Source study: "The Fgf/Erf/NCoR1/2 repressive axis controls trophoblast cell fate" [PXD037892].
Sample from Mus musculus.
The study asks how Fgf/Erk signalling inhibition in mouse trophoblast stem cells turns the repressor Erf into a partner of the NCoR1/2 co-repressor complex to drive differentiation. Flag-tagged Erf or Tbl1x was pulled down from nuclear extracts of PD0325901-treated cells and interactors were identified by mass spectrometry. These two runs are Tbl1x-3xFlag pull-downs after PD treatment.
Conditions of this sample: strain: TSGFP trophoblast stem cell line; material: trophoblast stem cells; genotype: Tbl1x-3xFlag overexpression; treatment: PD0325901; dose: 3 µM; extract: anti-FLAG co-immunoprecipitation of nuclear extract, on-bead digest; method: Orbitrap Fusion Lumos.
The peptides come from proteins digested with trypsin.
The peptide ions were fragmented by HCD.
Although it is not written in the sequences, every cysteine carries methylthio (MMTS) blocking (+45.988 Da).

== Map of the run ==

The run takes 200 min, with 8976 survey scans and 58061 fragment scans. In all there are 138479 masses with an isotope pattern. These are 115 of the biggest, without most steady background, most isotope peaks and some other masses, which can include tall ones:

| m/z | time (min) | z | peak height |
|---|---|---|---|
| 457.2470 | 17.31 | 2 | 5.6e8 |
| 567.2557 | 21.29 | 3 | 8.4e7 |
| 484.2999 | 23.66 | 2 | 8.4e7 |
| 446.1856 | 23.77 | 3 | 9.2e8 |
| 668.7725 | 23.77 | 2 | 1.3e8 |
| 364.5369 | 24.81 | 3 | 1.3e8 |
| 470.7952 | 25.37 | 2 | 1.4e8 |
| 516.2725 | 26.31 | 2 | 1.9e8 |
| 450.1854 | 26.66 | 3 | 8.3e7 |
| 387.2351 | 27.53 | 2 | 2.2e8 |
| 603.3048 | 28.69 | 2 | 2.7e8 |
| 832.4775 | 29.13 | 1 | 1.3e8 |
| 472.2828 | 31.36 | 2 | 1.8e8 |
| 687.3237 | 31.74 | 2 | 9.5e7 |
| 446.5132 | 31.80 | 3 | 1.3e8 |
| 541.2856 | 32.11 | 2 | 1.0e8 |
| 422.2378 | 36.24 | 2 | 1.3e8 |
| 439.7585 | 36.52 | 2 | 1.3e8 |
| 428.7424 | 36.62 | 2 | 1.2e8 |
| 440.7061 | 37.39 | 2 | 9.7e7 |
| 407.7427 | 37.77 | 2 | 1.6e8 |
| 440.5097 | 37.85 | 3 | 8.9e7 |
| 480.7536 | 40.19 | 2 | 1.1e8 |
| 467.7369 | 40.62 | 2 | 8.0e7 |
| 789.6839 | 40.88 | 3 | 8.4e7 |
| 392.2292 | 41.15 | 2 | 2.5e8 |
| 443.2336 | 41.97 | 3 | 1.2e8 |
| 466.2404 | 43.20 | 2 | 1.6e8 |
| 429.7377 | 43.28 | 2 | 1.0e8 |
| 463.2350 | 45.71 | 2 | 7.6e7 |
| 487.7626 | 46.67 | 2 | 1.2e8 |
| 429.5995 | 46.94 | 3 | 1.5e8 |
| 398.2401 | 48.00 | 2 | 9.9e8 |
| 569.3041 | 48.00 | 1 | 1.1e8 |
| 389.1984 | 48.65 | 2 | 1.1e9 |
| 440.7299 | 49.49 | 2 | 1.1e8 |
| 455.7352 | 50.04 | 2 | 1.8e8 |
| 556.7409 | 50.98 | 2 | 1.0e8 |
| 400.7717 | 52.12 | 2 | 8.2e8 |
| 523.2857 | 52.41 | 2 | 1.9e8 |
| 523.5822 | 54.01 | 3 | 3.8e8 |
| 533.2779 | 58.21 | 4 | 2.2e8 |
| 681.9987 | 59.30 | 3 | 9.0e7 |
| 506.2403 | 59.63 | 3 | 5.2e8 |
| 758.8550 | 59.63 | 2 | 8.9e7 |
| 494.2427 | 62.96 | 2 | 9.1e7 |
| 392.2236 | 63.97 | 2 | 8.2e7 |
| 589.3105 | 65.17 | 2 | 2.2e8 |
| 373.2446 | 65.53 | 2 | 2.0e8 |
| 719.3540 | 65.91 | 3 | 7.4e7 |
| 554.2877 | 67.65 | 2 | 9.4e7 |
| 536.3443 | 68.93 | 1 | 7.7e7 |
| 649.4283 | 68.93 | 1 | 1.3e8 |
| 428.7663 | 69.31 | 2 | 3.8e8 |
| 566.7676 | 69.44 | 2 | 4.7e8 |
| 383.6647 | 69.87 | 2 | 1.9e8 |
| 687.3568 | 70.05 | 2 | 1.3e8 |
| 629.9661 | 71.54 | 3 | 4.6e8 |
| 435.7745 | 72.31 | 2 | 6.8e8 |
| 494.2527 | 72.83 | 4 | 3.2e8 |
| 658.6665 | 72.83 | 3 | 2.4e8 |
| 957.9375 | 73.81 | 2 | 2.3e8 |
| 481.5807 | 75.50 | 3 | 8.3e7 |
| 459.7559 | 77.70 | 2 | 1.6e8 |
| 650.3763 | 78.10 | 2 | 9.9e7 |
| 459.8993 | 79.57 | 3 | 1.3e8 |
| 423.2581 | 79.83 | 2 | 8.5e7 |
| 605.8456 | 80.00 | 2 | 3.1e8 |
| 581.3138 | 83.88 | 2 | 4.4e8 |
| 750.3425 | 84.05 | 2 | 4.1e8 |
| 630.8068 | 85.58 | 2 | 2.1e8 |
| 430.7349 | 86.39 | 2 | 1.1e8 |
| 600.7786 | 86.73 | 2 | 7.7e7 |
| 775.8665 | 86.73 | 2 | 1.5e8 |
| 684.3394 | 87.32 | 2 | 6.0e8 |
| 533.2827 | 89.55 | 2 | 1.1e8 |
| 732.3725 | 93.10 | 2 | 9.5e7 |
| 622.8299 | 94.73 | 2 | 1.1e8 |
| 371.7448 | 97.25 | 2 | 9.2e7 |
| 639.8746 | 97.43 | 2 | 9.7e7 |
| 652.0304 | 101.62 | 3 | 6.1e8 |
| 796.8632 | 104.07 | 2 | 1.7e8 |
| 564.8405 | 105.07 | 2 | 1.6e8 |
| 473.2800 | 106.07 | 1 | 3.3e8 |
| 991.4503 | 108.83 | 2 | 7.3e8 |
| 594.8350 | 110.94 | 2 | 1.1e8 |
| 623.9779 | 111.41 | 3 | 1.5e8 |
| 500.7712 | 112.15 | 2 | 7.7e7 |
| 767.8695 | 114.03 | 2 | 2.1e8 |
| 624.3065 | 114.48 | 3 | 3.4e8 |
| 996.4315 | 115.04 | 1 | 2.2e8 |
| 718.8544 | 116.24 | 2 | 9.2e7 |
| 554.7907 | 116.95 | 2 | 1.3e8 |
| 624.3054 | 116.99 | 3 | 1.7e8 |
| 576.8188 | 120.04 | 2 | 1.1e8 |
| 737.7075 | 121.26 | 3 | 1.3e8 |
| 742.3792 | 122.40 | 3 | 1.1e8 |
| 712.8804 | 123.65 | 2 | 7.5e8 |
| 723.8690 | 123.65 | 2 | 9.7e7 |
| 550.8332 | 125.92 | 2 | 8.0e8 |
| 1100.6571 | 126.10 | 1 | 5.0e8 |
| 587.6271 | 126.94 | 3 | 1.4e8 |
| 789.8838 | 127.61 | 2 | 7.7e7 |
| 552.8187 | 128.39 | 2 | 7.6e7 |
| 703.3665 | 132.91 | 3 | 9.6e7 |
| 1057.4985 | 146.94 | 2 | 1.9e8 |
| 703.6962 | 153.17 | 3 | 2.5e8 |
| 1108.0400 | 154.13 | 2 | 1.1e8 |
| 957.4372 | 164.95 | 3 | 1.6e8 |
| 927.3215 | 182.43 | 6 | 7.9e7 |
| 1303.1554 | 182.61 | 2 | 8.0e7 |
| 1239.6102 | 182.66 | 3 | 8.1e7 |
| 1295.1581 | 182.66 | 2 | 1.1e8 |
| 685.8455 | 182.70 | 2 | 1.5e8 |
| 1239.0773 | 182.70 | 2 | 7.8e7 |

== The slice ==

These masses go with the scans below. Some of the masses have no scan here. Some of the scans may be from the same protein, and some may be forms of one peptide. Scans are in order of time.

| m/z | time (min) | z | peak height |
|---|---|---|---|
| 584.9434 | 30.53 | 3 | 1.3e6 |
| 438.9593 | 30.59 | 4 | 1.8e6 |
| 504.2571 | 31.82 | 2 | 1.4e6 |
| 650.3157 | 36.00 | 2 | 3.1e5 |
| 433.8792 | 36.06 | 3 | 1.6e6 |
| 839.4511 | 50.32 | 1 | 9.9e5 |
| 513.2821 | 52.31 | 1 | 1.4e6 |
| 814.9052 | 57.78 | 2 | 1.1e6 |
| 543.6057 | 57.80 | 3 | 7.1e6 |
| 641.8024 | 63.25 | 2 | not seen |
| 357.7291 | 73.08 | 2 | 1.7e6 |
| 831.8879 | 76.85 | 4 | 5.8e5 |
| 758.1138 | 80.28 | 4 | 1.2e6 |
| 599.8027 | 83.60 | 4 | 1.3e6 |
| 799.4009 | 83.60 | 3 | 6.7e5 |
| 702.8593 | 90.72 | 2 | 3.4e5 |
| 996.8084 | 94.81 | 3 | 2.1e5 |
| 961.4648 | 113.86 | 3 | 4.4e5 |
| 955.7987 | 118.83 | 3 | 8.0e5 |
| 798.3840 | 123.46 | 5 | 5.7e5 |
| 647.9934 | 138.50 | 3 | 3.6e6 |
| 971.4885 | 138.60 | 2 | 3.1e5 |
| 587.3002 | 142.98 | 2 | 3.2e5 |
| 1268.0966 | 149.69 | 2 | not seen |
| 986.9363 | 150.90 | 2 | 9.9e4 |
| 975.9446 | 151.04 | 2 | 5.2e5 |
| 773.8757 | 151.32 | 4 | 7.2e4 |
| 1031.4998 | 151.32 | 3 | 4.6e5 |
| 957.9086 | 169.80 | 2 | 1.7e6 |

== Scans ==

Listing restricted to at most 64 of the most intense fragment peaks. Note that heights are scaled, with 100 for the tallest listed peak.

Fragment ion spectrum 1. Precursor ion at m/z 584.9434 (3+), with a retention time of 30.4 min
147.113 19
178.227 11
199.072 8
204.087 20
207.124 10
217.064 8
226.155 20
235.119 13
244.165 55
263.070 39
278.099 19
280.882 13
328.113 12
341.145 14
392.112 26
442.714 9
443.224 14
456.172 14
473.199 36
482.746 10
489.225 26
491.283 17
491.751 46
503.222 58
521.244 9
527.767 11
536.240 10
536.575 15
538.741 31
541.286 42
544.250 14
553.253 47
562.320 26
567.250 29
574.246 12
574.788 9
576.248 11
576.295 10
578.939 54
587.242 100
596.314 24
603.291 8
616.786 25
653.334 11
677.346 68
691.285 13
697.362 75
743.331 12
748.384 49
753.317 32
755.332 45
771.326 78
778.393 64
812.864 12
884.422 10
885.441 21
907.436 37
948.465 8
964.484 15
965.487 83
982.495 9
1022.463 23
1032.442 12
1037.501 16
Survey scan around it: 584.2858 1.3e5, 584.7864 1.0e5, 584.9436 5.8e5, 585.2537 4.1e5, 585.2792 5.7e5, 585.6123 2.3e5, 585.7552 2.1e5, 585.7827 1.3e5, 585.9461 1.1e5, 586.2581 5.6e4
Proposed peptide: RDEGEPSPHAGVCKPK [near certain]
Ions assigned:
ion	m/z
y1	147.11
int PH-CO	207.12
y2-H2O	226.16
int PH	235.12
y2	244.17
int CK	278.10
y8²⁺	443.22
y9²⁺	491.75
b9²⁺	503.22
b10²⁺	538.74
b11²⁺	567.25
y11-H2O²⁺	574.79
p-H2O³⁺	578.94
b5	587.24
b12²⁺	616.79
y6	677.35
b13²⁺	691.29
a7	743.33
y7	748.38
b7-H2O	753.32
b14²⁺	755.33
b7	771.33
y8	885.44
y9	982.50

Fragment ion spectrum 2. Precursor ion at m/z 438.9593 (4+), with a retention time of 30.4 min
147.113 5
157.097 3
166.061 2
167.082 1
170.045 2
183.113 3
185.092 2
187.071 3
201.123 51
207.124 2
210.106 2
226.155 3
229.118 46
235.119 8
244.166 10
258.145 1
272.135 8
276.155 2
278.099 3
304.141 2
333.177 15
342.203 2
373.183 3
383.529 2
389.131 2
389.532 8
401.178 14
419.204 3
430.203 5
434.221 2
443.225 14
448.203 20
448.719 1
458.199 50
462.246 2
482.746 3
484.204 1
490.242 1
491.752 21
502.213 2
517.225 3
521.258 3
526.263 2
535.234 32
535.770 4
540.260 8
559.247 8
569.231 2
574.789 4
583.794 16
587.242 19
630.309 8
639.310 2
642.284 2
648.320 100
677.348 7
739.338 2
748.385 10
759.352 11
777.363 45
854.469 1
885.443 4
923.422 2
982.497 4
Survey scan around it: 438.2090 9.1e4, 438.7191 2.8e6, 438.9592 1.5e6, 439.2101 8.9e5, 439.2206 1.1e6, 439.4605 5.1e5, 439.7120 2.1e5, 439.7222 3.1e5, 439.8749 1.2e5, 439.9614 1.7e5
The same neutral mass as scan 1, at another charge and at about the same time. The peaks in common include that scan's y1, y2, y6, y7, y8, y8²⁺, y9 and y9²⁺.
Proposed peptide: RDEGEPSPHAGVCKPK [near certain]
Ions assigned:
ion	m/z
y1	147.11
int GV	157.10
int PS-H2O	167.08
int PS	185.09
int EG	187.07
int PH-CO	207.12
y2-H2O	226.16
int PH	235.12
y2	244.17
b2	272.14
int CK	278.10
a3	373.18
y11³⁺	389.53
b3	401.18
int PSPH	419.20
a4	430.20
y8²⁺	443.23
b4	458.20
int PHAGV	462.25
int PSPHA	490.24
y9²⁺	491.75
y4	521.26
y10-H2O²⁺	526.26
a5	559.25
b5-H2O	569.23
y11-H2O²⁺	574.79
y11²⁺	583.79
b5	587.24
y12-H2O²⁺	639.31
y12²⁺	648.32
y6	677.35
y7	748.39
y8	885.44
y9	982.50

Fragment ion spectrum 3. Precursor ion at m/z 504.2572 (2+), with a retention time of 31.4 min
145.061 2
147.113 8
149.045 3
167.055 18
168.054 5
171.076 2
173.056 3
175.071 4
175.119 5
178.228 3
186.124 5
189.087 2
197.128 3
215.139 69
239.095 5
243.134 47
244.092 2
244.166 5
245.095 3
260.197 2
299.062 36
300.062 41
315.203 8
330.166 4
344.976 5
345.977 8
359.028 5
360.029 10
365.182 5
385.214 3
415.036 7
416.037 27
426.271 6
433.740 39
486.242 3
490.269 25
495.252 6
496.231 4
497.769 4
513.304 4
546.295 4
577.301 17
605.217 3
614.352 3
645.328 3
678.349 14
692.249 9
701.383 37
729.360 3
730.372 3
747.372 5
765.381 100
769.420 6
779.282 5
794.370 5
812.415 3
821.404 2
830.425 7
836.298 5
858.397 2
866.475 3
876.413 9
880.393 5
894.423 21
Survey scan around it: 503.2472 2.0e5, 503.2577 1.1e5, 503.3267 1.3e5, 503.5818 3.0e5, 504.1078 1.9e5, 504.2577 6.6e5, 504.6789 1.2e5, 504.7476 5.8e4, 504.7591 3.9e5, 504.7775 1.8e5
Proposed peptide: LESTSPM[+15.9949]VK [near certain]
Ions assigned:
ion	m/z
y1	147.11
int ST-H2O	171.08
int ST	189.09
a2	215.14
b2	243.13
int PM[+15.9949]	245.10
b3	330.17
y4-CH4SO	426.27
y4	490.27
p-H2O²⁺	495.25
y5-CH4SO	513.30
y5	577.30
y6-CH4SO	614.35
y6	678.35
y7-CH4SO	701.38
y7-H2O	747.37
y7	765.38
y8-CH4SO	830.43
y8-H2O	876.41
y8	894.42

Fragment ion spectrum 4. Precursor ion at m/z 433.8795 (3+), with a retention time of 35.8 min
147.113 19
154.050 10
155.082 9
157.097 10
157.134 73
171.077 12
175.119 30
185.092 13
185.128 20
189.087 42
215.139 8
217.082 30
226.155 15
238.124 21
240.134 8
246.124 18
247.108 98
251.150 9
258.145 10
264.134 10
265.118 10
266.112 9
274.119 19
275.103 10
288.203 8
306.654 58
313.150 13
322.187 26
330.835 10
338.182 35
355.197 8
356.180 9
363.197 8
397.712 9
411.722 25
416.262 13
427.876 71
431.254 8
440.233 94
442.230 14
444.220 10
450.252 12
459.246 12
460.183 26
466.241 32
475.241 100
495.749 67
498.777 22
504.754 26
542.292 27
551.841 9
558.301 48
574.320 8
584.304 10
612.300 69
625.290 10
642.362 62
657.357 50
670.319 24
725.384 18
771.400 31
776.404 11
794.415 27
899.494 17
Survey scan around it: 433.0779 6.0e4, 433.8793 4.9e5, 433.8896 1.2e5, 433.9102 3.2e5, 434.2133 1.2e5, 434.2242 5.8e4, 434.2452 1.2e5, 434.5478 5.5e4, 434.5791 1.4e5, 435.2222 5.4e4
Proposed peptide: QYEGPLHHYR [near certain]
Ions assigned:
ion	m/z
int GP	155.08
y1	175.12
y3²⁺	238.12
int LH	251.15
a2	264.13
b2-H2O	274.12
b2-NH3	275.10
y4²⁺	306.65
y2	338.18
y5²⁺	363.20
y6²⁺	411.72
p-H2O³⁺	427.88
y7²⁺	440.23
b4-H2O	460.18
y3	475.24
y8-H2O²⁺	495.75
y8²⁺	504.75
y4	612.30
b6-H2O	670.32
y5	725.38

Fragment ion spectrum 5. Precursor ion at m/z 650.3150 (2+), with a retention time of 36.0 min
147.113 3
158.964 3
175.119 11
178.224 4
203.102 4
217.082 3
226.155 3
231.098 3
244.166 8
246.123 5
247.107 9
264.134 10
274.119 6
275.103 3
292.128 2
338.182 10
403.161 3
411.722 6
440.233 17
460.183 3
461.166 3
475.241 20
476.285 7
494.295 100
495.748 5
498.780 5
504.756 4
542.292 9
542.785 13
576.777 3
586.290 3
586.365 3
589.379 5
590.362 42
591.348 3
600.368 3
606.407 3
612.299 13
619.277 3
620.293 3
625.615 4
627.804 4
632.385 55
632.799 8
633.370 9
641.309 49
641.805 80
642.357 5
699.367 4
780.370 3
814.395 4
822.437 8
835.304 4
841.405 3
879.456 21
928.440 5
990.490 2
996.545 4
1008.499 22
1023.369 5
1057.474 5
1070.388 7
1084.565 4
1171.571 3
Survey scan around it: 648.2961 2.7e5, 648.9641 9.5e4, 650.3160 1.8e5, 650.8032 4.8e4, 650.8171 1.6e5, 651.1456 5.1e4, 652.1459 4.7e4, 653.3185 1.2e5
Same neutral mass as scan 4, at another charge and at about the same time. Shared peaks include that scan's y1, y2, y3, y4, y6²⁺, y7²⁺ and y8²⁺.
Proposed peptide: QYEGPLHHYR [near certain]
Ions assigned:
ion	m/z
y1	175.12
a2	264.13
b2-H2O	274.12
b2-NH3	275.10
b2	292.13
y2	338.18
b3-H2O	403.16
y6²⁺	411.72
y7²⁺	440.23
b4-H2O	460.18
b4-NH3	461.17
y3	475.24
y8-H2O²⁺	495.75
y8²⁺	504.76
y9²⁺	586.29
y4	612.30
p-H2O²⁺	641.31
p-NH3²⁺	641.81
y6	822.44
y7	879.46
y8-H2O	990.49
y8	1008.50
y9	1171.57

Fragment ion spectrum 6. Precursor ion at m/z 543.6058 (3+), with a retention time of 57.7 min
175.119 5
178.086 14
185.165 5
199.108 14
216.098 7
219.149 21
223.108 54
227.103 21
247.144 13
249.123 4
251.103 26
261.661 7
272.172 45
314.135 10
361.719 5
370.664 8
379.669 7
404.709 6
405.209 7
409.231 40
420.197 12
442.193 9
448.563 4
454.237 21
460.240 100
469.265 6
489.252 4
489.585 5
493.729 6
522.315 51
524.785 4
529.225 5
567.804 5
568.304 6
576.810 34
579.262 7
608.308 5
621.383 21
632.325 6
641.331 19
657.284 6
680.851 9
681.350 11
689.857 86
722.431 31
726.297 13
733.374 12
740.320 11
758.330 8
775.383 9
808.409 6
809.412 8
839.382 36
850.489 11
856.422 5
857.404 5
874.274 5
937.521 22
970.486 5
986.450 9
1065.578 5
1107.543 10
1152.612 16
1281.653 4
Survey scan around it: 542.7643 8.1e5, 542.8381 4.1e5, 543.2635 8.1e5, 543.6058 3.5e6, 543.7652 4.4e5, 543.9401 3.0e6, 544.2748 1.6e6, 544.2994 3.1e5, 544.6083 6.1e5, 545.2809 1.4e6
Proposed peptide: YSPESQSQTVLHPR [near certain]
Ions assigned:
ion	m/z
y1	175.12
int PE-CO	199.11
int SQ	216.10
a2	223.11
int PE	227.10
b2	251.10
y4²⁺	261.66
y2	272.17
int SPE	314.14
y6²⁺	361.72
y3	409.23
int PESQ	442.19
y12³⁺	460.24
y8²⁺	469.27
y13³⁺	489.25
y13³⁺ M+1	489.59
y4	522.32
y9-NH3²⁺	524.79
int PESQS	529.23
y10-H2O²⁺	567.80
y10-H2O²⁺ M+1	568.30
y10²⁺	576.81
y5	621.38
y11-H2O²⁺	632.33
y11²⁺	641.33
int PESQSQ	657.28
y12-H2O²⁺	680.85
y12-NH3²⁺	681.35
y12²⁺	689.86
y6	722.43
y13²⁺	733.37
y7	850.49
y8	937.52
y9	1065.58
y10	1152.61
y11	1281.65

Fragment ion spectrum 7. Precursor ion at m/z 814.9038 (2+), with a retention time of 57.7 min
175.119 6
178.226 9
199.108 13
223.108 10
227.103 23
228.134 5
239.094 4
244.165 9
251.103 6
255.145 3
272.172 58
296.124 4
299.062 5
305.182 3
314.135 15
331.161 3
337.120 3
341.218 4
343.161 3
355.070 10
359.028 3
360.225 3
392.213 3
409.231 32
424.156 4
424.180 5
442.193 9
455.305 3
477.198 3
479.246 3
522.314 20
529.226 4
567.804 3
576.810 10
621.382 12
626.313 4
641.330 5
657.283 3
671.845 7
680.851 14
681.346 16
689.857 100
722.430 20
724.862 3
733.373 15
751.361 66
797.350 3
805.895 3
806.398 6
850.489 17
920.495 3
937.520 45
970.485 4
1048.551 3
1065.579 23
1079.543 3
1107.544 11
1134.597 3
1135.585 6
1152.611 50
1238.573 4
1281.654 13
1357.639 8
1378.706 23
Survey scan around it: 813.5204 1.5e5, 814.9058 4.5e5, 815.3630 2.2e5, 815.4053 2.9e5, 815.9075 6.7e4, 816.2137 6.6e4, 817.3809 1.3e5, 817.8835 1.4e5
Same neutral mass as scan 6, at another charge and at about the same time. Recurring here: that scan's y8, y9, y10, y10²⁺, y11, y11²⁺, y12²⁺ and y13²⁺.
Proposed peptide: YSPESQSQTVLHPR [near certain]
Ions assigned:
ion	m/z
y1	175.12
int PE-CO	199.11
a2	223.11
int PE	227.10
b2	251.10
y2-NH3	255.15
y2	272.17
int SPE-H2O	296.12
int SPE	314.14
y3	409.23
int PESQ	442.19
b4	477.20
y4	522.31
int PESQS	529.23
y10-H2O²⁺	567.80
y10²⁺	576.81
y5	621.38
y11²⁺	641.33
int PESQSQ	657.28
y12-H2O²⁺	680.85
y12-NH3²⁺	681.35
y12²⁺	689.86
y6	722.43
y13-NH3²⁺	724.86
y13²⁺	733.37
p-H2O²⁺	805.90
p-NH3²⁺	806.40
y7	850.49
y8-NH3	920.50
y8	937.52
y9-NH3	1048.55
y9	1065.58
y10-H2O	1134.60
y10-NH3	1135.59
y10	1152.61
y11	1281.65
b12	1357.64
y12	1378.71

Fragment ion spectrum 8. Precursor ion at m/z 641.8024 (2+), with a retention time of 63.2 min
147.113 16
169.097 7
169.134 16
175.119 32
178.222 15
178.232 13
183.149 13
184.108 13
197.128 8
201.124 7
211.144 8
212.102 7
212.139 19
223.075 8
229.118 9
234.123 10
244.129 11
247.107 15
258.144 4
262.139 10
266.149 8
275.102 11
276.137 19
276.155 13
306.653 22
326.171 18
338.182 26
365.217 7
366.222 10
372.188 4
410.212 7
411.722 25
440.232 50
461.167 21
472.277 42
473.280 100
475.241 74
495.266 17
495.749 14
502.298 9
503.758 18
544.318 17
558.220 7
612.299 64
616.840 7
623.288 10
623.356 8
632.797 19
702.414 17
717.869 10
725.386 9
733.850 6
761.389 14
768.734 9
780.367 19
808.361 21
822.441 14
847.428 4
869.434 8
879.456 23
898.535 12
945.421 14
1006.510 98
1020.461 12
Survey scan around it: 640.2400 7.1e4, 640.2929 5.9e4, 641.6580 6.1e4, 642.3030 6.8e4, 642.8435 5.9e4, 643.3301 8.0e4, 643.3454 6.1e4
Relative to scan 5, this peptide measures about 17.03 Da lighter. The peaks in common include that scan's y1, y2, y3, y4, y6, y6²⁺, y7 and y7²⁺. Moved by the same mass: scan 5's b2 to 275.10.
Proposed peptide: [-17.0265]-QYEGPLHHYR [near certain]
Ions assigned:
ion	m/z
y1	175.12
a2	247.11
b2	275.10
y2	338.18
y6²⁺	411.72
y7²⁺	440.23
b4	461.17
y3	475.24
y8-H2O²⁺	495.75
b5	558.22
y4	612.30
p-H2O²⁺	632.80
y5	725.39
a7	780.37
b7	808.36
y6	822.44
y7	879.46
b8	945.42

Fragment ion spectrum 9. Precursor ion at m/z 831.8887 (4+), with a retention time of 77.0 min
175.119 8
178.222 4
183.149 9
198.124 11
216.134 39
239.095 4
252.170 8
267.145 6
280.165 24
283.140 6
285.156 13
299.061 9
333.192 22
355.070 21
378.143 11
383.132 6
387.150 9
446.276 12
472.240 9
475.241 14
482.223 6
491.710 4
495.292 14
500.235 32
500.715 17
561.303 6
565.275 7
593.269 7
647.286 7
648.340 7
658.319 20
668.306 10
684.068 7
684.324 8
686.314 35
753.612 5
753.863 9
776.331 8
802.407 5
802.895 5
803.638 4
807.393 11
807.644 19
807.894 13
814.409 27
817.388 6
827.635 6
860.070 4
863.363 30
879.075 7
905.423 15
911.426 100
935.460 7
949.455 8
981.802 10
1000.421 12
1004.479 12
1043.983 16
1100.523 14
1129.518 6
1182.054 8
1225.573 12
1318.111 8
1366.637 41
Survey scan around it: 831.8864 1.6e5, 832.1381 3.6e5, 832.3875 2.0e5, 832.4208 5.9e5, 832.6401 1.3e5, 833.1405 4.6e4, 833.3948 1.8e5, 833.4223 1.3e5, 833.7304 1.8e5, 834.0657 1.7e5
Proposed peptide: SKS[+79.9663]PIPGQSYLGTERPSSVSSVHSEGDYHR [very likely]; else S[+79.9663]KSPIPGQSYLGTERPSSVSSVHSEGDYHR [long shot]
Ions assigned under the best match:
ion	m/z
y1	175.12
b2-H2O	198.12
b2	216.13
int PGQ	283.14
b3-H3PO4	285.16
int S[+79.9663]PI	378.14
b3	383.13
y3	475.24
y8-H2O²⁺	491.71
b5-H3PO4	495.29
y8²⁺	500.72
a5	565.28
b5	593.27
y5	647.29
y6	776.33
p-H3PO4⁴⁺	807.39
p-H3PO4⁴⁺ M+1	807.64
p-H3PO4⁴⁺ M+2	807.89
y22³⁺	817.39
p-NH3⁴⁺	827.64
y23³⁺	860.07
y7	863.36
y24³⁺	879.08
y25³⁺	911.43
y8	1000.42
y19²⁺	1043.98
y20²⁺	1100.52
y21²⁺	1182.05
y22²⁺	1225.57
y24²⁺	1318.11
y25²⁺	1366.64

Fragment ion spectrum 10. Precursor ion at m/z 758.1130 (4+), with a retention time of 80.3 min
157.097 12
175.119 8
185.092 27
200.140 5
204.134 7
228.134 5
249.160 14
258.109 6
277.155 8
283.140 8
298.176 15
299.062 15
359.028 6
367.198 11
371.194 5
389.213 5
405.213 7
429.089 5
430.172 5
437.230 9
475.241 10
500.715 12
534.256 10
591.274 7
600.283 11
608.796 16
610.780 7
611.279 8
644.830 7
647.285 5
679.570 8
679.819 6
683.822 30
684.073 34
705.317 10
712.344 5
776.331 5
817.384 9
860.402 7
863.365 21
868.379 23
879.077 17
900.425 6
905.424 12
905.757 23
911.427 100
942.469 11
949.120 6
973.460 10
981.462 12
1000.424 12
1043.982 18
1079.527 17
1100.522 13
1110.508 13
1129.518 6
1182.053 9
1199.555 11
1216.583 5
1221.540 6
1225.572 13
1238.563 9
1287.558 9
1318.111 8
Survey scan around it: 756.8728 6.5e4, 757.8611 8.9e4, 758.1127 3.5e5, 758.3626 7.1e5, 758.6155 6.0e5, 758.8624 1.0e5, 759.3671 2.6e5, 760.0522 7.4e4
Relative to scan 9, this peptide measures about 295.10 Da lighter. The peaks in common include that scan's y19²⁺, y20²⁺, y21²⁺, y22²⁺, y22³⁺, y24²⁺, y24³⁺ and y25³⁺.
Proposed peptide: SPIPGQSYLGTERPSSVSSVHSEGDYHR [near certain]
Ions assigned:
ion	m/z
a2	157.10
y1	175.12
b2	185.09
int YL-CO	249.16
int YL	277.16
int PGQ	283.14
b3	298.18
int PSSV	371.19
y3	475.24
y8²⁺	500.72
y5	647.29
y25⁴⁺	683.82
y25⁴⁺ M+1	684.07
y6	776.33
y22³⁺	817.38
y7	863.37
y24³⁺	879.08
y16²⁺	900.43
y25³⁺	911.43
y26³⁺	949.12
y8	1000.42
y19²⁺	1043.98
y20²⁺	1100.52
y21²⁺	1182.05
y22²⁺	1225.57
y24²⁺	1318.11

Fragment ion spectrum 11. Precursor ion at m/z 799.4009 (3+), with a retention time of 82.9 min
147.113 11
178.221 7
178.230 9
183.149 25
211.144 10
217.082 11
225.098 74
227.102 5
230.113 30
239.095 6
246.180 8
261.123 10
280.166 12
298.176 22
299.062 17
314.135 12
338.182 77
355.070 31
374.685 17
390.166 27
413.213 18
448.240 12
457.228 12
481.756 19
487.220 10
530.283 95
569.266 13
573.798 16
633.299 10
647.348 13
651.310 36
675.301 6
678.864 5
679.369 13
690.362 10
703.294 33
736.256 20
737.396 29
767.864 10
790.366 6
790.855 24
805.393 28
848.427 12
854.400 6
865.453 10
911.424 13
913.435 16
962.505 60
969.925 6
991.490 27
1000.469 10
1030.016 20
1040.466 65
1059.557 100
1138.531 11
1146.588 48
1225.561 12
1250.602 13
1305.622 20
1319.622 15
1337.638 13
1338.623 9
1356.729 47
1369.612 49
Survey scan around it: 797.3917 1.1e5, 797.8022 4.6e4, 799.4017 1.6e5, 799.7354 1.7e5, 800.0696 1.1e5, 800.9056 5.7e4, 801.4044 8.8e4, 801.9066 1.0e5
Proposed peptide: SHIPSEPYEPISPPQGPAVHEK [near certain]
Ions assigned:
ion	m/z
y1	147.11
int IP-CO	183.15
int IP	211.14
int SE	217.08
b2	225.10
int EP	227.10
int PY	261.12
int IPS-H2O	280.17
int IPS	298.18
int PSE	314.14
b3	338.18
b7²⁺	374.69
int EPY	390.17
y3	413.21
y9²⁺	481.76
int PYEP	487.22
y10²⁺	530.28
b10²⁺	569.27
y11²⁺	573.80
b6-H2O	633.30
b6	651.31
y13²⁺	678.86
int PSEPYE	703.29
y7	737.40
y8-NH3	848.43
y8	865.45
b8	911.42
y9	962.51
y19²⁺	1030.02
b9	1040.47
y10	1059.56
y11	1146.59
b11	1250.60
b12-H2O	1319.62
b12	1337.64
y13	1356.73

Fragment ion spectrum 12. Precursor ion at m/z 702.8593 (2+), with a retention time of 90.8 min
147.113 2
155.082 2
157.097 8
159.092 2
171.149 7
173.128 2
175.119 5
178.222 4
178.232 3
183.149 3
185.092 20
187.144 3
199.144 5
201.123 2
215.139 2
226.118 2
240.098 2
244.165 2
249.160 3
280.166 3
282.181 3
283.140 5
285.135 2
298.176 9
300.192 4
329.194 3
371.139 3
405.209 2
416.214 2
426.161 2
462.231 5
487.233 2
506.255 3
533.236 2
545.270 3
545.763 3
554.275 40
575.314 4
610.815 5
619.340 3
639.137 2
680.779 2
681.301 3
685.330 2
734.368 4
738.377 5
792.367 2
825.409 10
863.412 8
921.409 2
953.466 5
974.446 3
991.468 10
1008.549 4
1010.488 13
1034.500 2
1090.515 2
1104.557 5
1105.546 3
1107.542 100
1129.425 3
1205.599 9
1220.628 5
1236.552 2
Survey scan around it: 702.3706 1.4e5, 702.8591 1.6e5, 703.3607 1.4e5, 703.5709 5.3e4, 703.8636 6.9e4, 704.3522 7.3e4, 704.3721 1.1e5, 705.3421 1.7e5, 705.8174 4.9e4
Compared with scan 10, the neutral mass is about 1624.72 Da lighter. Shared peaks include scan 10's b2, b3 and y1.
Proposed peptide: SPIPGQSYLGTER [near certain]
Ions assigned:
ion	m/z
int PG	155.08
a2	157.10
y1	175.12
b2	185.09
b3-H2O	280.17
int PGQ	283.14
b3	298.18
y3	405.21
y4	462.23
int PGQSY	533.24
y10-H2O²⁺	545.27
y10-NH3²⁺	545.76
y10²⁺	554.28
y5	575.31
y11²⁺	610.82
y6	738.38
y7	825.41
y8	953.47
y9	1010.49
y10-NH3	1090.52
y10	1107.54
y11	1220.63

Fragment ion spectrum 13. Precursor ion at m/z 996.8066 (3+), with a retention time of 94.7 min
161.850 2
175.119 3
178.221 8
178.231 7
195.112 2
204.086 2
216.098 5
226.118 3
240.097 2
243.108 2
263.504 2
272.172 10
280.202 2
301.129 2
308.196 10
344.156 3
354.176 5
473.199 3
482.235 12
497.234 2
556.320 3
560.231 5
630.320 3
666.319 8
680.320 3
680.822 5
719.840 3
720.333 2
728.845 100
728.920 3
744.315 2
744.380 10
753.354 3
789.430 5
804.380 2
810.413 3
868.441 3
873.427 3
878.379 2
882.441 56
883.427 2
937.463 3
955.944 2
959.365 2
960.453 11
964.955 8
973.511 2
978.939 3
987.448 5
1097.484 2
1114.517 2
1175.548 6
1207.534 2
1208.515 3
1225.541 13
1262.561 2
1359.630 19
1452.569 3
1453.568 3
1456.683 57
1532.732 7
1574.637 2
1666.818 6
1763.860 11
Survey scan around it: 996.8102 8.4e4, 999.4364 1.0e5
Proposed peptide: SQQESPSPQQQPPLPPSSQSEGMGQVPR [near certain]
Ions assigned:
ion	m/z
y1	175.12
int PP	195.11
b2	216.10
int PQ	226.12
y2	272.17
int PPL	308.20
b3	344.16
int PQQ	354.18
b4	473.20
int PQQQ	482.24
int PPSSQ	497.23
y5	556.32
b5	560.23
int PSPQQQ	666.32
y13²⁺	680.32
y14-H2O²⁺	719.84
y14-NH3²⁺	720.33
y14²⁺	728.85
b7	744.32
y7	744.38
y8	873.43
y17²⁺	882.44
y18-H2O²⁺	937.46
y9	960.45
b10	1097.48
y11	1175.55
b11-H2O	1207.53
b11-NH3	1208.52
b11	1225.54
y13	1359.63
y14	1456.68
b14	1532.73
y16	1666.82
y17	1763.86

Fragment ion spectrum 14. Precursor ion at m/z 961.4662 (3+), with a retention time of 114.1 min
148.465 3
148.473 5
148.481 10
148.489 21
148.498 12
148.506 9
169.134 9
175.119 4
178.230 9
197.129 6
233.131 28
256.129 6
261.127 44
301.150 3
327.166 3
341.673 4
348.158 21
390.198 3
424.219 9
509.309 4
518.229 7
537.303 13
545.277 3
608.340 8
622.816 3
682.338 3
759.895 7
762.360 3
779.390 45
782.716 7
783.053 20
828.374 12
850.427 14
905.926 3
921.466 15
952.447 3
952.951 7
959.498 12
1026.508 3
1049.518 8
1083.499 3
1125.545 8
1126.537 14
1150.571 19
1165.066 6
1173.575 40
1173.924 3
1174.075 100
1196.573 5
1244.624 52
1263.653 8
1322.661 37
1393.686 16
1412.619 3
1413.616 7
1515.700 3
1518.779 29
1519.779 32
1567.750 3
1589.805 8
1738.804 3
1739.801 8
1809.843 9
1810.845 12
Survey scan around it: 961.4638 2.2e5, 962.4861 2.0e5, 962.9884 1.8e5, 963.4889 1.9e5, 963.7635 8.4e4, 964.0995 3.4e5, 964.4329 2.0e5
Proposed peptide: M[+15.9949]LSSTPPTQIACAPSAITQAAPHQQNR via the M+1 peak [near certain]
Ions assigned:
ion	m/z
y1	175.12
b2-CH4SO	197.13
a2	233.13
int APS	256.13
b2	261.13
int TQA	301.15
int PTQ	327.17
y5²⁺	341.67
b3	348.16
y6²⁺	390.20
int PPTQ	424.22
b5-H2O	518.23
int PPTQI	537.30
y4	545.28
int PPTQIA	608.34
y5	682.34
y14²⁺	759.90
y6-NH3	762.36
y6	779.39
y7	850.43
y8	921.47
y9	1049.52
b11-NH3	1126.54
y10	1150.57
y22-NH3²⁺	1165.07
y22²⁺	1173.58
y22²⁺ M+1	1174.08
y11	1263.65
y14	1518.78
y14 M+1	1519.78
y15	1589.81
y16	1738.80
y16 M+1	1739.80
y17	1809.84
y17 M+1	1810.85

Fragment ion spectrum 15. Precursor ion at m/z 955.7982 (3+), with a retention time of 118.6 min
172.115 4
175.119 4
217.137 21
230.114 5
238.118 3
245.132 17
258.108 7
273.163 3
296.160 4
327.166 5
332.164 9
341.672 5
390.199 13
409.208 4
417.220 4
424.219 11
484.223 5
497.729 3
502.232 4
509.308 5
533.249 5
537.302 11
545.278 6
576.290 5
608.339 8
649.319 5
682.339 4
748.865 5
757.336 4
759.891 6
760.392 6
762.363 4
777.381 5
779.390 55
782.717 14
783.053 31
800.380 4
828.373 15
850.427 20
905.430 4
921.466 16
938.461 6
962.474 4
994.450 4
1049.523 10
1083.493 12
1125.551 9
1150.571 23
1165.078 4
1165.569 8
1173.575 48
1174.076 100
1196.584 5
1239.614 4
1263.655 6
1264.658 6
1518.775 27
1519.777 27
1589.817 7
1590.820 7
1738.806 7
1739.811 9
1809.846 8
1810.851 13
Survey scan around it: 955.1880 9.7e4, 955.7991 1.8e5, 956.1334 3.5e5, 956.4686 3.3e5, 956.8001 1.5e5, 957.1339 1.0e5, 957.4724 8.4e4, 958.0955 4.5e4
Proposed peptide: MLSSTPPTQIACAPSAITQAAPHQQNR [near certain]
Ions assigned:
ion	m/z
y1	175.12
a2	217.14
int TQ	230.11
b2	245.13
int TPP	296.16
int PTQ	327.17
b3	332.16
y5²⁺	341.67
y6²⁺	390.20
y3	417.22
int PPTQ	424.22
b5-H2O	502.23
int PPTQI	537.30
y4	545.28
int PPTQIA	608.34
y5	682.34
y14²⁺	759.89
y14²⁺ M+1	760.39
y6-NH3	762.36
y6	779.39
y7	850.43
y17²⁺	905.43
y8	921.47
y9	1049.52
y10	1150.57
y22²⁺	1173.58
y22²⁺ M+1	1174.08
y11	1263.66
y11 M+1	1264.66
y14	1518.78
y14 M+1	1519.78
y15	1589.82
y15 M+1	1590.82
y16	1738.81
y16 M+1	1739.81
y17	1809.85
y17 M+1	1810.85

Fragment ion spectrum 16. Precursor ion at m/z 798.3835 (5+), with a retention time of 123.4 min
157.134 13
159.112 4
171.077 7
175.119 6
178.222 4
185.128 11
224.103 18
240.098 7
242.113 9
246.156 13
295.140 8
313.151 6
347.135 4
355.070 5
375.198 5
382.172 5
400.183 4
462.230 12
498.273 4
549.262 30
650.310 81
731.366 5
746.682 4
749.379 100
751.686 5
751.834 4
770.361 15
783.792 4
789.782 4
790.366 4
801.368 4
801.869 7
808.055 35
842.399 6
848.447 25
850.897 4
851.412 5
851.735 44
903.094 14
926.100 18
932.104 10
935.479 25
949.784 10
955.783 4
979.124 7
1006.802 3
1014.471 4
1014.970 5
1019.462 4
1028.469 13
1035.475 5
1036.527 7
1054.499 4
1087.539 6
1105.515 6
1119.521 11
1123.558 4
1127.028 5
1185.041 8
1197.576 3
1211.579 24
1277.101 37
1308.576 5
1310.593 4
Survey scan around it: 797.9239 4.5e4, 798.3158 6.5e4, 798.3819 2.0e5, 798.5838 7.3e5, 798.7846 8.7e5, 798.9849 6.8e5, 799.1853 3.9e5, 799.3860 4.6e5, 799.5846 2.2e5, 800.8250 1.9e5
Proposed peptide: ALMGSFDDKVEDHGVVMSHPVGIMPGSASTSVVTSSEAR [near certain]
Ions assigned:
ion	m/z
a2	157.13
y1	175.12
b2	185.13
int PGS-H2O	224.10
int PGS	242.11
y2	246.16
int PGSA	313.15
y3	375.20
int PGSAS	400.18
y4	462.23
int PVGIM	498.27
y5	549.26
y6	650.31
y7-H2O	731.37
y7	749.38
b14²⁺	751.83
b22³⁺	770.36
b15²⁺	801.37
b15²⁺ M+1	801.87
b23³⁺	808.06
y8	848.45
b16²⁺	850.90
b24³⁺	851.74
b26³⁺	903.09
b27³⁺	932.10
y9	935.48
b28³⁺	955.78
b19-H2O²⁺	1019.46
b19²⁺	1028.47
y10	1036.53
y11	1123.56
b23²⁺	1211.58
b24²⁺	1277.10
b12	1308.58

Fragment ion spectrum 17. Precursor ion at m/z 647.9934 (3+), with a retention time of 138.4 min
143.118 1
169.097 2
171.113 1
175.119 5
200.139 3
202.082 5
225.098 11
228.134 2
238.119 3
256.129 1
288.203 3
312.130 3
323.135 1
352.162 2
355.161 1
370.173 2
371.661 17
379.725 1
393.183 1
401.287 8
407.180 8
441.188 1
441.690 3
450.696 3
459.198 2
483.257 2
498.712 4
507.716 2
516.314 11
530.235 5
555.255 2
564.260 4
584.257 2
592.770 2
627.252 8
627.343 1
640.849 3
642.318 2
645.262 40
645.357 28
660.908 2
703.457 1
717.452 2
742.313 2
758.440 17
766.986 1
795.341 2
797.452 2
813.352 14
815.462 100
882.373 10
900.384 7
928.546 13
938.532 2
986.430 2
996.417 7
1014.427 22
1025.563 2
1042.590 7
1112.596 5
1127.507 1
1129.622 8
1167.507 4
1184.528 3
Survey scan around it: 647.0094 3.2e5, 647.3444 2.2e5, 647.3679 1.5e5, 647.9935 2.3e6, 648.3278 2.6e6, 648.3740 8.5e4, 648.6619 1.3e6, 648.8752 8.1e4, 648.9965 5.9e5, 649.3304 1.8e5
Proposed peptide: SHSFADPASNLGLEDIIR [near certain]
Ions assigned:
ion	m/z
int LG-CO	143.12
int PA	169.10
int LG	171.11
y1	175.12
int NL-CO	200.14
int SN	202.08
b2	225.10
int NL	228.13
int PAS-H2O	238.12
int PAS	256.13
y2	288.20
b3	312.13
b6²⁺	323.14
int ADPA	355.16
int PASN	370.17
b7²⁺	371.66
y6²⁺	379.73
y3	401.29
b8²⁺	407.18
b4-H2O	441.19
b9-H2O²⁺	441.69
b9²⁺	450.70
b4	459.20
int PASNL	483.26
b10-H2O²⁺	498.71
b10²⁺	507.72
y4	516.31
b5	530.24
b11-H2O²⁺	555.26
b11²⁺	564.26
b12-NH3²⁺	584.26
b12²⁺	592.77
b6-H2O	627.25
y5-H2O	627.34
y12-NH3²⁺	640.85
p-NH3³⁺	642.32
b6	645.26
y5	645.36
b7	742.31
y6	758.44
b8-H2O	795.34
y7-H2O	797.45
b8	813.35
y7	815.46
b9-H2O	882.37
b9	900.38
y8	928.55
a10	986.43
b10-H2O	996.42
b10	1014.43
y9-NH3	1025.56
y9	1042.59
y10-NH3	1112.60
b11	1127.51
y10	1129.62
b12-NH3	1167.51
b12	1184.53

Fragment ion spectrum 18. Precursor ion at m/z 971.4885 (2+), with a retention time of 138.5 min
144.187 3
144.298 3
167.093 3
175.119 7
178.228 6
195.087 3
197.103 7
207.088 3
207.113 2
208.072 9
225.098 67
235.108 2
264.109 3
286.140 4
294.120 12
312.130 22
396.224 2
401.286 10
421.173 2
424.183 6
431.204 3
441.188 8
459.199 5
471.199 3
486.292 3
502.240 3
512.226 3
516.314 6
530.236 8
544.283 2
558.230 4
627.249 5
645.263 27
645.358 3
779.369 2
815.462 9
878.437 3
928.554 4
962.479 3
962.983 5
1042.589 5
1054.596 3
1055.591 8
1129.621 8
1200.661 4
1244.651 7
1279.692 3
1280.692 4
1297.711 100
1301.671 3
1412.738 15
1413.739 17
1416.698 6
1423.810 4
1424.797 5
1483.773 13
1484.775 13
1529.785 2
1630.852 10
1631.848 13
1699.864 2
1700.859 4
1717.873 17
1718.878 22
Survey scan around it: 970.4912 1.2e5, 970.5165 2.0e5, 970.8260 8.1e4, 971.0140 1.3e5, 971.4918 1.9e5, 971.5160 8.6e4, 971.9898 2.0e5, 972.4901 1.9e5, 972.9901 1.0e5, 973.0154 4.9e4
Same neutral mass as scan 17, in a different charge state and at about the same time. The peaks in common include that scan's y1, y3, y4, y5, y7, y8, y9 and y10.
Proposed peptide: SHSFADPASNLGLEDIIR [near certain]
Ions assigned:
ion	m/z
y1	175.12
a2	197.10
b2-H2O	207.09
int SF-CO	207.11
b2	225.10
int SF	235.11
b3-H2O	294.12
b3	312.13
y3	401.29
int SFAD	421.17
a4	431.20
b4-H2O	441.19
b4	459.20
a5	502.24
b5-H2O	512.23
y4	516.31
b5	530.24
b6-H2O	627.25
b6	645.26
y5	645.36
y7	815.46
y8	928.55
p-H2O²⁺	962.48
p-H2O²⁺ M+1	962.98
y9	1042.59
y10	1129.62
y11	1200.66
y12-H2O	1279.69
y12-NH3	1280.69
y12	1297.71
y13	1412.74
y13 M+1	1413.74
y14	1483.77
y14 M+1	1484.78
y15	1630.85
y15 M+1	1631.85
y16-H2O	1699.86
y16-NH3	1700.86
y16	1717.87
y16 M+1	1718.88

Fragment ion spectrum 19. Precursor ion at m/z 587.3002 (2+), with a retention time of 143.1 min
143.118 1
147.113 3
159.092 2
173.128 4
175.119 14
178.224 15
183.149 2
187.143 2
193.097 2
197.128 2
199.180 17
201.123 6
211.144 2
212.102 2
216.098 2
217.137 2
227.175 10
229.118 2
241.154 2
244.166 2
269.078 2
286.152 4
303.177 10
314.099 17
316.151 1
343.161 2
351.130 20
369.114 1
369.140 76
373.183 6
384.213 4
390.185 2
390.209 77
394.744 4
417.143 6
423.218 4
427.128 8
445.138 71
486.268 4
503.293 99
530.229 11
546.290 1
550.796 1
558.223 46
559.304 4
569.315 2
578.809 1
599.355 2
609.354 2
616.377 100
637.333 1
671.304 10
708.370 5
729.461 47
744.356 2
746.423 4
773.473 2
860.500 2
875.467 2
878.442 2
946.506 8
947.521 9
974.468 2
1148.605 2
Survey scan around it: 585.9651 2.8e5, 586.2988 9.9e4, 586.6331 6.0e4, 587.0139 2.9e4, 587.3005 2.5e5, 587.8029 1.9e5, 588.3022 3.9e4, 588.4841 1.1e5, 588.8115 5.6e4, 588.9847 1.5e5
Proposed peptide: [-17.0265]-QDSMLLLSQR [near certain]
Ions assigned:
ion	m/z
int LS-CO	173.13
y1	175.12
int LL-CO	199.18
int LS	201.12
int SQ	216.10
int LL	227.18
y2-NH3	286.15
y2	303.18
b3	314.10
y3-NH3	373.18
y3	390.21
a4	417.14
b4-H2O	427.13
b4	445.14
y4-NH3	486.27
y4	503.29
a5	530.23
b5	558.22
y5-NH3	599.36
y5	616.38
b6	671.30
y6	729.46
y7	860.50

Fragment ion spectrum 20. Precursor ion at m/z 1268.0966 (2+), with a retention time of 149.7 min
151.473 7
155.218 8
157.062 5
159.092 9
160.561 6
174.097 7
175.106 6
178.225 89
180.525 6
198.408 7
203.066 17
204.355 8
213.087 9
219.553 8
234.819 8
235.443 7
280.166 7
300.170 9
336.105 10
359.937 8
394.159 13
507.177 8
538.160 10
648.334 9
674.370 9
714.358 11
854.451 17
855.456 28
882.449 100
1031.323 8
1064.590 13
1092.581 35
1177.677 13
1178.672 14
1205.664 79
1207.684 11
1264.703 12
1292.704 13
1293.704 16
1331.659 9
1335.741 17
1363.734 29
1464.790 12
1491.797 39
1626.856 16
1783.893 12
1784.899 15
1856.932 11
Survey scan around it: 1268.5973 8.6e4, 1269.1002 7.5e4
Proposed peptide: IWEREPAPLLSAQYETLSDSDD [near certain]
Ions assigned:
ion	m/z
imm W	159.09
int SD	203.07
b2	300.17
y3	336.11
int YET	394.16
y5	538.16
b5	714.36
a7	854.45
b7	882.45
a9	1064.59
b9	1092.58
a10	1177.68
a10 M+1	1178.67
b10	1205.66
a11	1264.70
b11	1292.70
b11 M+1	1293.70
a12	1335.74
b12	1363.73
b13	1491.80
b15	1783.89
b15 M+1	1784.90

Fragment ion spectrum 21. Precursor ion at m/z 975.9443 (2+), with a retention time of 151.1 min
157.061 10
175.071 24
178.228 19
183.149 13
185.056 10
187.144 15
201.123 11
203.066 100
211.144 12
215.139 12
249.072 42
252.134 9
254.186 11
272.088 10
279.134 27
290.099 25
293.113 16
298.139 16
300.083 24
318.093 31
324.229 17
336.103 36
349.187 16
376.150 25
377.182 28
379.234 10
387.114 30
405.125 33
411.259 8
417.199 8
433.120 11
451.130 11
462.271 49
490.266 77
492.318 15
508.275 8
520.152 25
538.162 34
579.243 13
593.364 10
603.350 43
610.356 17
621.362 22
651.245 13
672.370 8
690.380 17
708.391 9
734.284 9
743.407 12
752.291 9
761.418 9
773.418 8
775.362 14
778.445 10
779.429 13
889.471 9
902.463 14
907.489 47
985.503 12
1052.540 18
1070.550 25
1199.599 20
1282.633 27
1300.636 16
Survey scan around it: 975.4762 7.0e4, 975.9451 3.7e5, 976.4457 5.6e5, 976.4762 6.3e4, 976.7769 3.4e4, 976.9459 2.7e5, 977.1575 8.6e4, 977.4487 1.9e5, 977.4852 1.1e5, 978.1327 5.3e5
Compared with scan 20, the neutral mass is about 584.30 Da lighter. The peaks in common include scan 20's y3 and y5. Moved by the same mass: that scan's b7 to 298.14 (b3 here), b9 to 508.28 (b5 here), b10 to 621.36 (b6 here), b11 to 708.39 (b7 here), b12 to 779.43 (b8 here).
Proposed peptide: EPAPLLSAQYETLSDSDD [near certain]
Ions assigned:
ion	m/z
int SD-CO	175.07
int PL-CO	183.15
int SD-H2O	185.06
int TL-CO	187.14
int LS	201.12
int SD	203.07
int PL	211.14
int TL	215.14
y2	249.07
int SDS-H2O	272.09
int SDS	290.10
int YE	293.11
b3	298.14
y3-H2O	318.09
int PLL	324.23
y3	336.10
b4-H2O	377.18
int PAPL	379.23
int SDSD	405.13
int PLLS	411.26
int TLSD	417.20
y4-H2O	433.12
y4	451.13
b5-H2O	490.27
int PAPLL	492.32
b5	508.28
y5-H2O	520.15
y5	538.16
a6	593.36
b6-H2O	603.35
int PLLSAQ	610.36
b6	621.36
y6	651.25
b7-H2O	690.38
b7	708.39
y7-H2O	734.28
y7	752.29
b8-H2O	761.42
b8	779.43
b9-H2O	889.47
b9	907.49
b10-H2O	1052.54
b10	1070.55
b11	1199.60
b12-H2O	1282.63
b12	1300.64

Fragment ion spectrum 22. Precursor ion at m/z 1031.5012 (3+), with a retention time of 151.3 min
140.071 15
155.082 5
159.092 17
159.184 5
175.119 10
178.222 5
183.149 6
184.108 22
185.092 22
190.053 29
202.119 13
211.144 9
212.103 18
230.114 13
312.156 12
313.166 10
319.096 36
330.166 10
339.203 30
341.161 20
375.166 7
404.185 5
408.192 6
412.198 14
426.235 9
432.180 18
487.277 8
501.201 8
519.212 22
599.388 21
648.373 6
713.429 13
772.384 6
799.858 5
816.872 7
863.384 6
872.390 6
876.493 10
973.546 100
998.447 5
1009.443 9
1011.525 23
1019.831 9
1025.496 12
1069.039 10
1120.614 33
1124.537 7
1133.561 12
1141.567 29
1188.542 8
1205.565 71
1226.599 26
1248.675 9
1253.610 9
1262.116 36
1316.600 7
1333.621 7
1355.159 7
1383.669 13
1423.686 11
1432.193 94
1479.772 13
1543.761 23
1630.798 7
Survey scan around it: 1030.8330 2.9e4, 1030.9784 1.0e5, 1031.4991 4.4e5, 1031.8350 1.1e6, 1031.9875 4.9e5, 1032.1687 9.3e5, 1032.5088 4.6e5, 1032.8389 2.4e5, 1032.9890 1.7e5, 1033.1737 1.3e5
Proposed peptide: QTPGWAWEDRPSSTGSTQFPYNPLTIR [near certain]
Ions assigned:
ion	m/z
int PG	155.08
imm W	159.09
y1	175.12
int PL-CO	183.15
int PS	185.09
a2	202.12
int PL	211.14
b2-H2O	212.10
b2	230.11
int PGW	341.16
int PYN	375.17
int FPY	408.19
int PGWA	412.20
int NPLT	426.24
y8²⁺	487.28
y5	599.39
y6	713.43
b16-H2O²⁺	863.38
b16²⁺	872.39
y7	876.49
y8	973.55
y18²⁺	1011.53
p-H2O³⁺	1025.50
y19²⁺	1069.04
y9	1120.61
y20²⁺	1133.56
y21²⁺	1226.60
y10	1248.68
y22-NH3²⁺	1253.61
y22²⁺	1262.12
y23²⁺	1355.16
y24²⁺	1383.67
y25-NH3²⁺	1423.69
y25²⁺	1432.19

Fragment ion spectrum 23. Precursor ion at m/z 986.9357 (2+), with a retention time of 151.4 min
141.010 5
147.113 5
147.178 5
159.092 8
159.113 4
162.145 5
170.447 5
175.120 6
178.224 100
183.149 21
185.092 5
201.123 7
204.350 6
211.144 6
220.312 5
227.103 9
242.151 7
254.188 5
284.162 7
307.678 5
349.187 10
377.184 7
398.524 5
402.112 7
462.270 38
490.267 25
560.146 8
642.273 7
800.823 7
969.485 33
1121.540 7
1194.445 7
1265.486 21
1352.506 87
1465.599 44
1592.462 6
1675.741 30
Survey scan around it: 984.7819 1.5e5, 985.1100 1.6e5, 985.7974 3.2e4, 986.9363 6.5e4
Proposed peptide: EPAPLLSAQYETLSDSDD plus a sodium ion in place of a proton (+21.982 Da), site not determined [toss-up]
Ions assigned:
ion	m/z
int PL-CO	183.15
int LS	201.12
int PL	211.14
b2	227.10
b4-H2O	377.18
b5-H2O	490.27
y5	560.15
y10	1194.45
y11	1265.49
y12	1352.51
y13	1465.60
y15	1675.74

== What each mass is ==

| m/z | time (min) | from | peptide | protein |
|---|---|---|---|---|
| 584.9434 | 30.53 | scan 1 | RDEGEPSPHAGVCKPK | Ncor1 |
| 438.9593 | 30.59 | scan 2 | RDEGEPSPHAGVCKPK | Ncor1 |
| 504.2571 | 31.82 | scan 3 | LESTSPM[+15.9949]VK | Ncor1 |
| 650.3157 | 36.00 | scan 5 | QYEGPLHHYR | Ncor1 |
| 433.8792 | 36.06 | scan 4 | QYEGPLHHYR | Ncor1 |
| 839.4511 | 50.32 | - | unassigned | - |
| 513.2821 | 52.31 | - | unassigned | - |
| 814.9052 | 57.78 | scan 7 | YSPESQSQTVLHPR | Ncor1 |
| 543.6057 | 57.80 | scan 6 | YSPESQSQTVLHPR | Ncor1 |
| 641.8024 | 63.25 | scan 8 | [-17.0265]-QYEGPLHHYR | Ncor1 |
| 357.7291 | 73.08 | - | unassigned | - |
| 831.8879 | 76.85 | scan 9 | SKS[+79.9663]PIPGQSYLGTERPSSVSSVHSEGDYHR (site uncertain) | Ncor1 |
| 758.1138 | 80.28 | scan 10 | SPIPGQSYLGTERPSSVSSVHSEGDYHR | Ncor1 |
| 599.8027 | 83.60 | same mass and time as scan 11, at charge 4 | SHIPSEPYEPISPPQGPAVHEK | Ncor1 |
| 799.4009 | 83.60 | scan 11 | SHIPSEPYEPISPPQGPAVHEK | Ncor1 |
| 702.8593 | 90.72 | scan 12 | SPIPGQSYLGTER | Ncor1 |
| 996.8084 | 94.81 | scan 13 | SQQESPSPQQQPPLPPSSQSEGMGQVPR | Ncor1 |
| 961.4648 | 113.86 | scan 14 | M[+15.9949]LSSTPPTQIACAPSAITQAAPHQQNR via the M+1 peak | Ncor1 |
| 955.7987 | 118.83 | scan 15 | MLSSTPPTQIACAPSAITQAAPHQQNR | Ncor1 |
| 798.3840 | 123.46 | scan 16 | ALMGSFDDKVEDHGVVMSHPVGIMPGSASTSVVTSSEAR | Ncor1 |
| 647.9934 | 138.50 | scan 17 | SHSFADPASNLGLEDIIR | Ncor1 |
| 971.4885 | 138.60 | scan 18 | SHSFADPASNLGLEDIIR | Ncor1 |
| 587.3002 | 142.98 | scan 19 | [-17.0265]-QDSMLLLSQR | Ncor1 |
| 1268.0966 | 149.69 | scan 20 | IWEREPAPLLSAQYETLSDSDD | Ncor1 |
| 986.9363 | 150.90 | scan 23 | EPAPLLSAQYETLSDSDD + a sodium ion in place of a proton (+21.982 Da) (site open) (only a guess) | Ncor1, if the peptide is right |
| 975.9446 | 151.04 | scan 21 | EPAPLLSAQYETLSDSDD | Ncor1 |
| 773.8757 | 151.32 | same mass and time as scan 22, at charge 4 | QTPGWAWEDRPSSTGSTQFPYNPLTIR | Ncor1 |
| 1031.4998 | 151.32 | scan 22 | QTPGWAWEDRPSSTGSTQFPYNPLTIR | Ncor1 |
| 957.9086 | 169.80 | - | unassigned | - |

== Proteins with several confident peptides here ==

- Scans 1, 2, 3, 4, 5, 6, 7, 8, 9, 10, 11, 12, 13, 14, 15, 16, 17, 18, 19, 20, 21 and 22: 16 peptides of Nuclear receptor corepressor 1 (Ncor1, Q60974). These scans cover residues 2025-2062, 2115-2128, 2154-2185, 2212-2220, 2265-2282, 2284-2338 and 2348-2453 of its 2453 residues. Scan 23 may belong here too.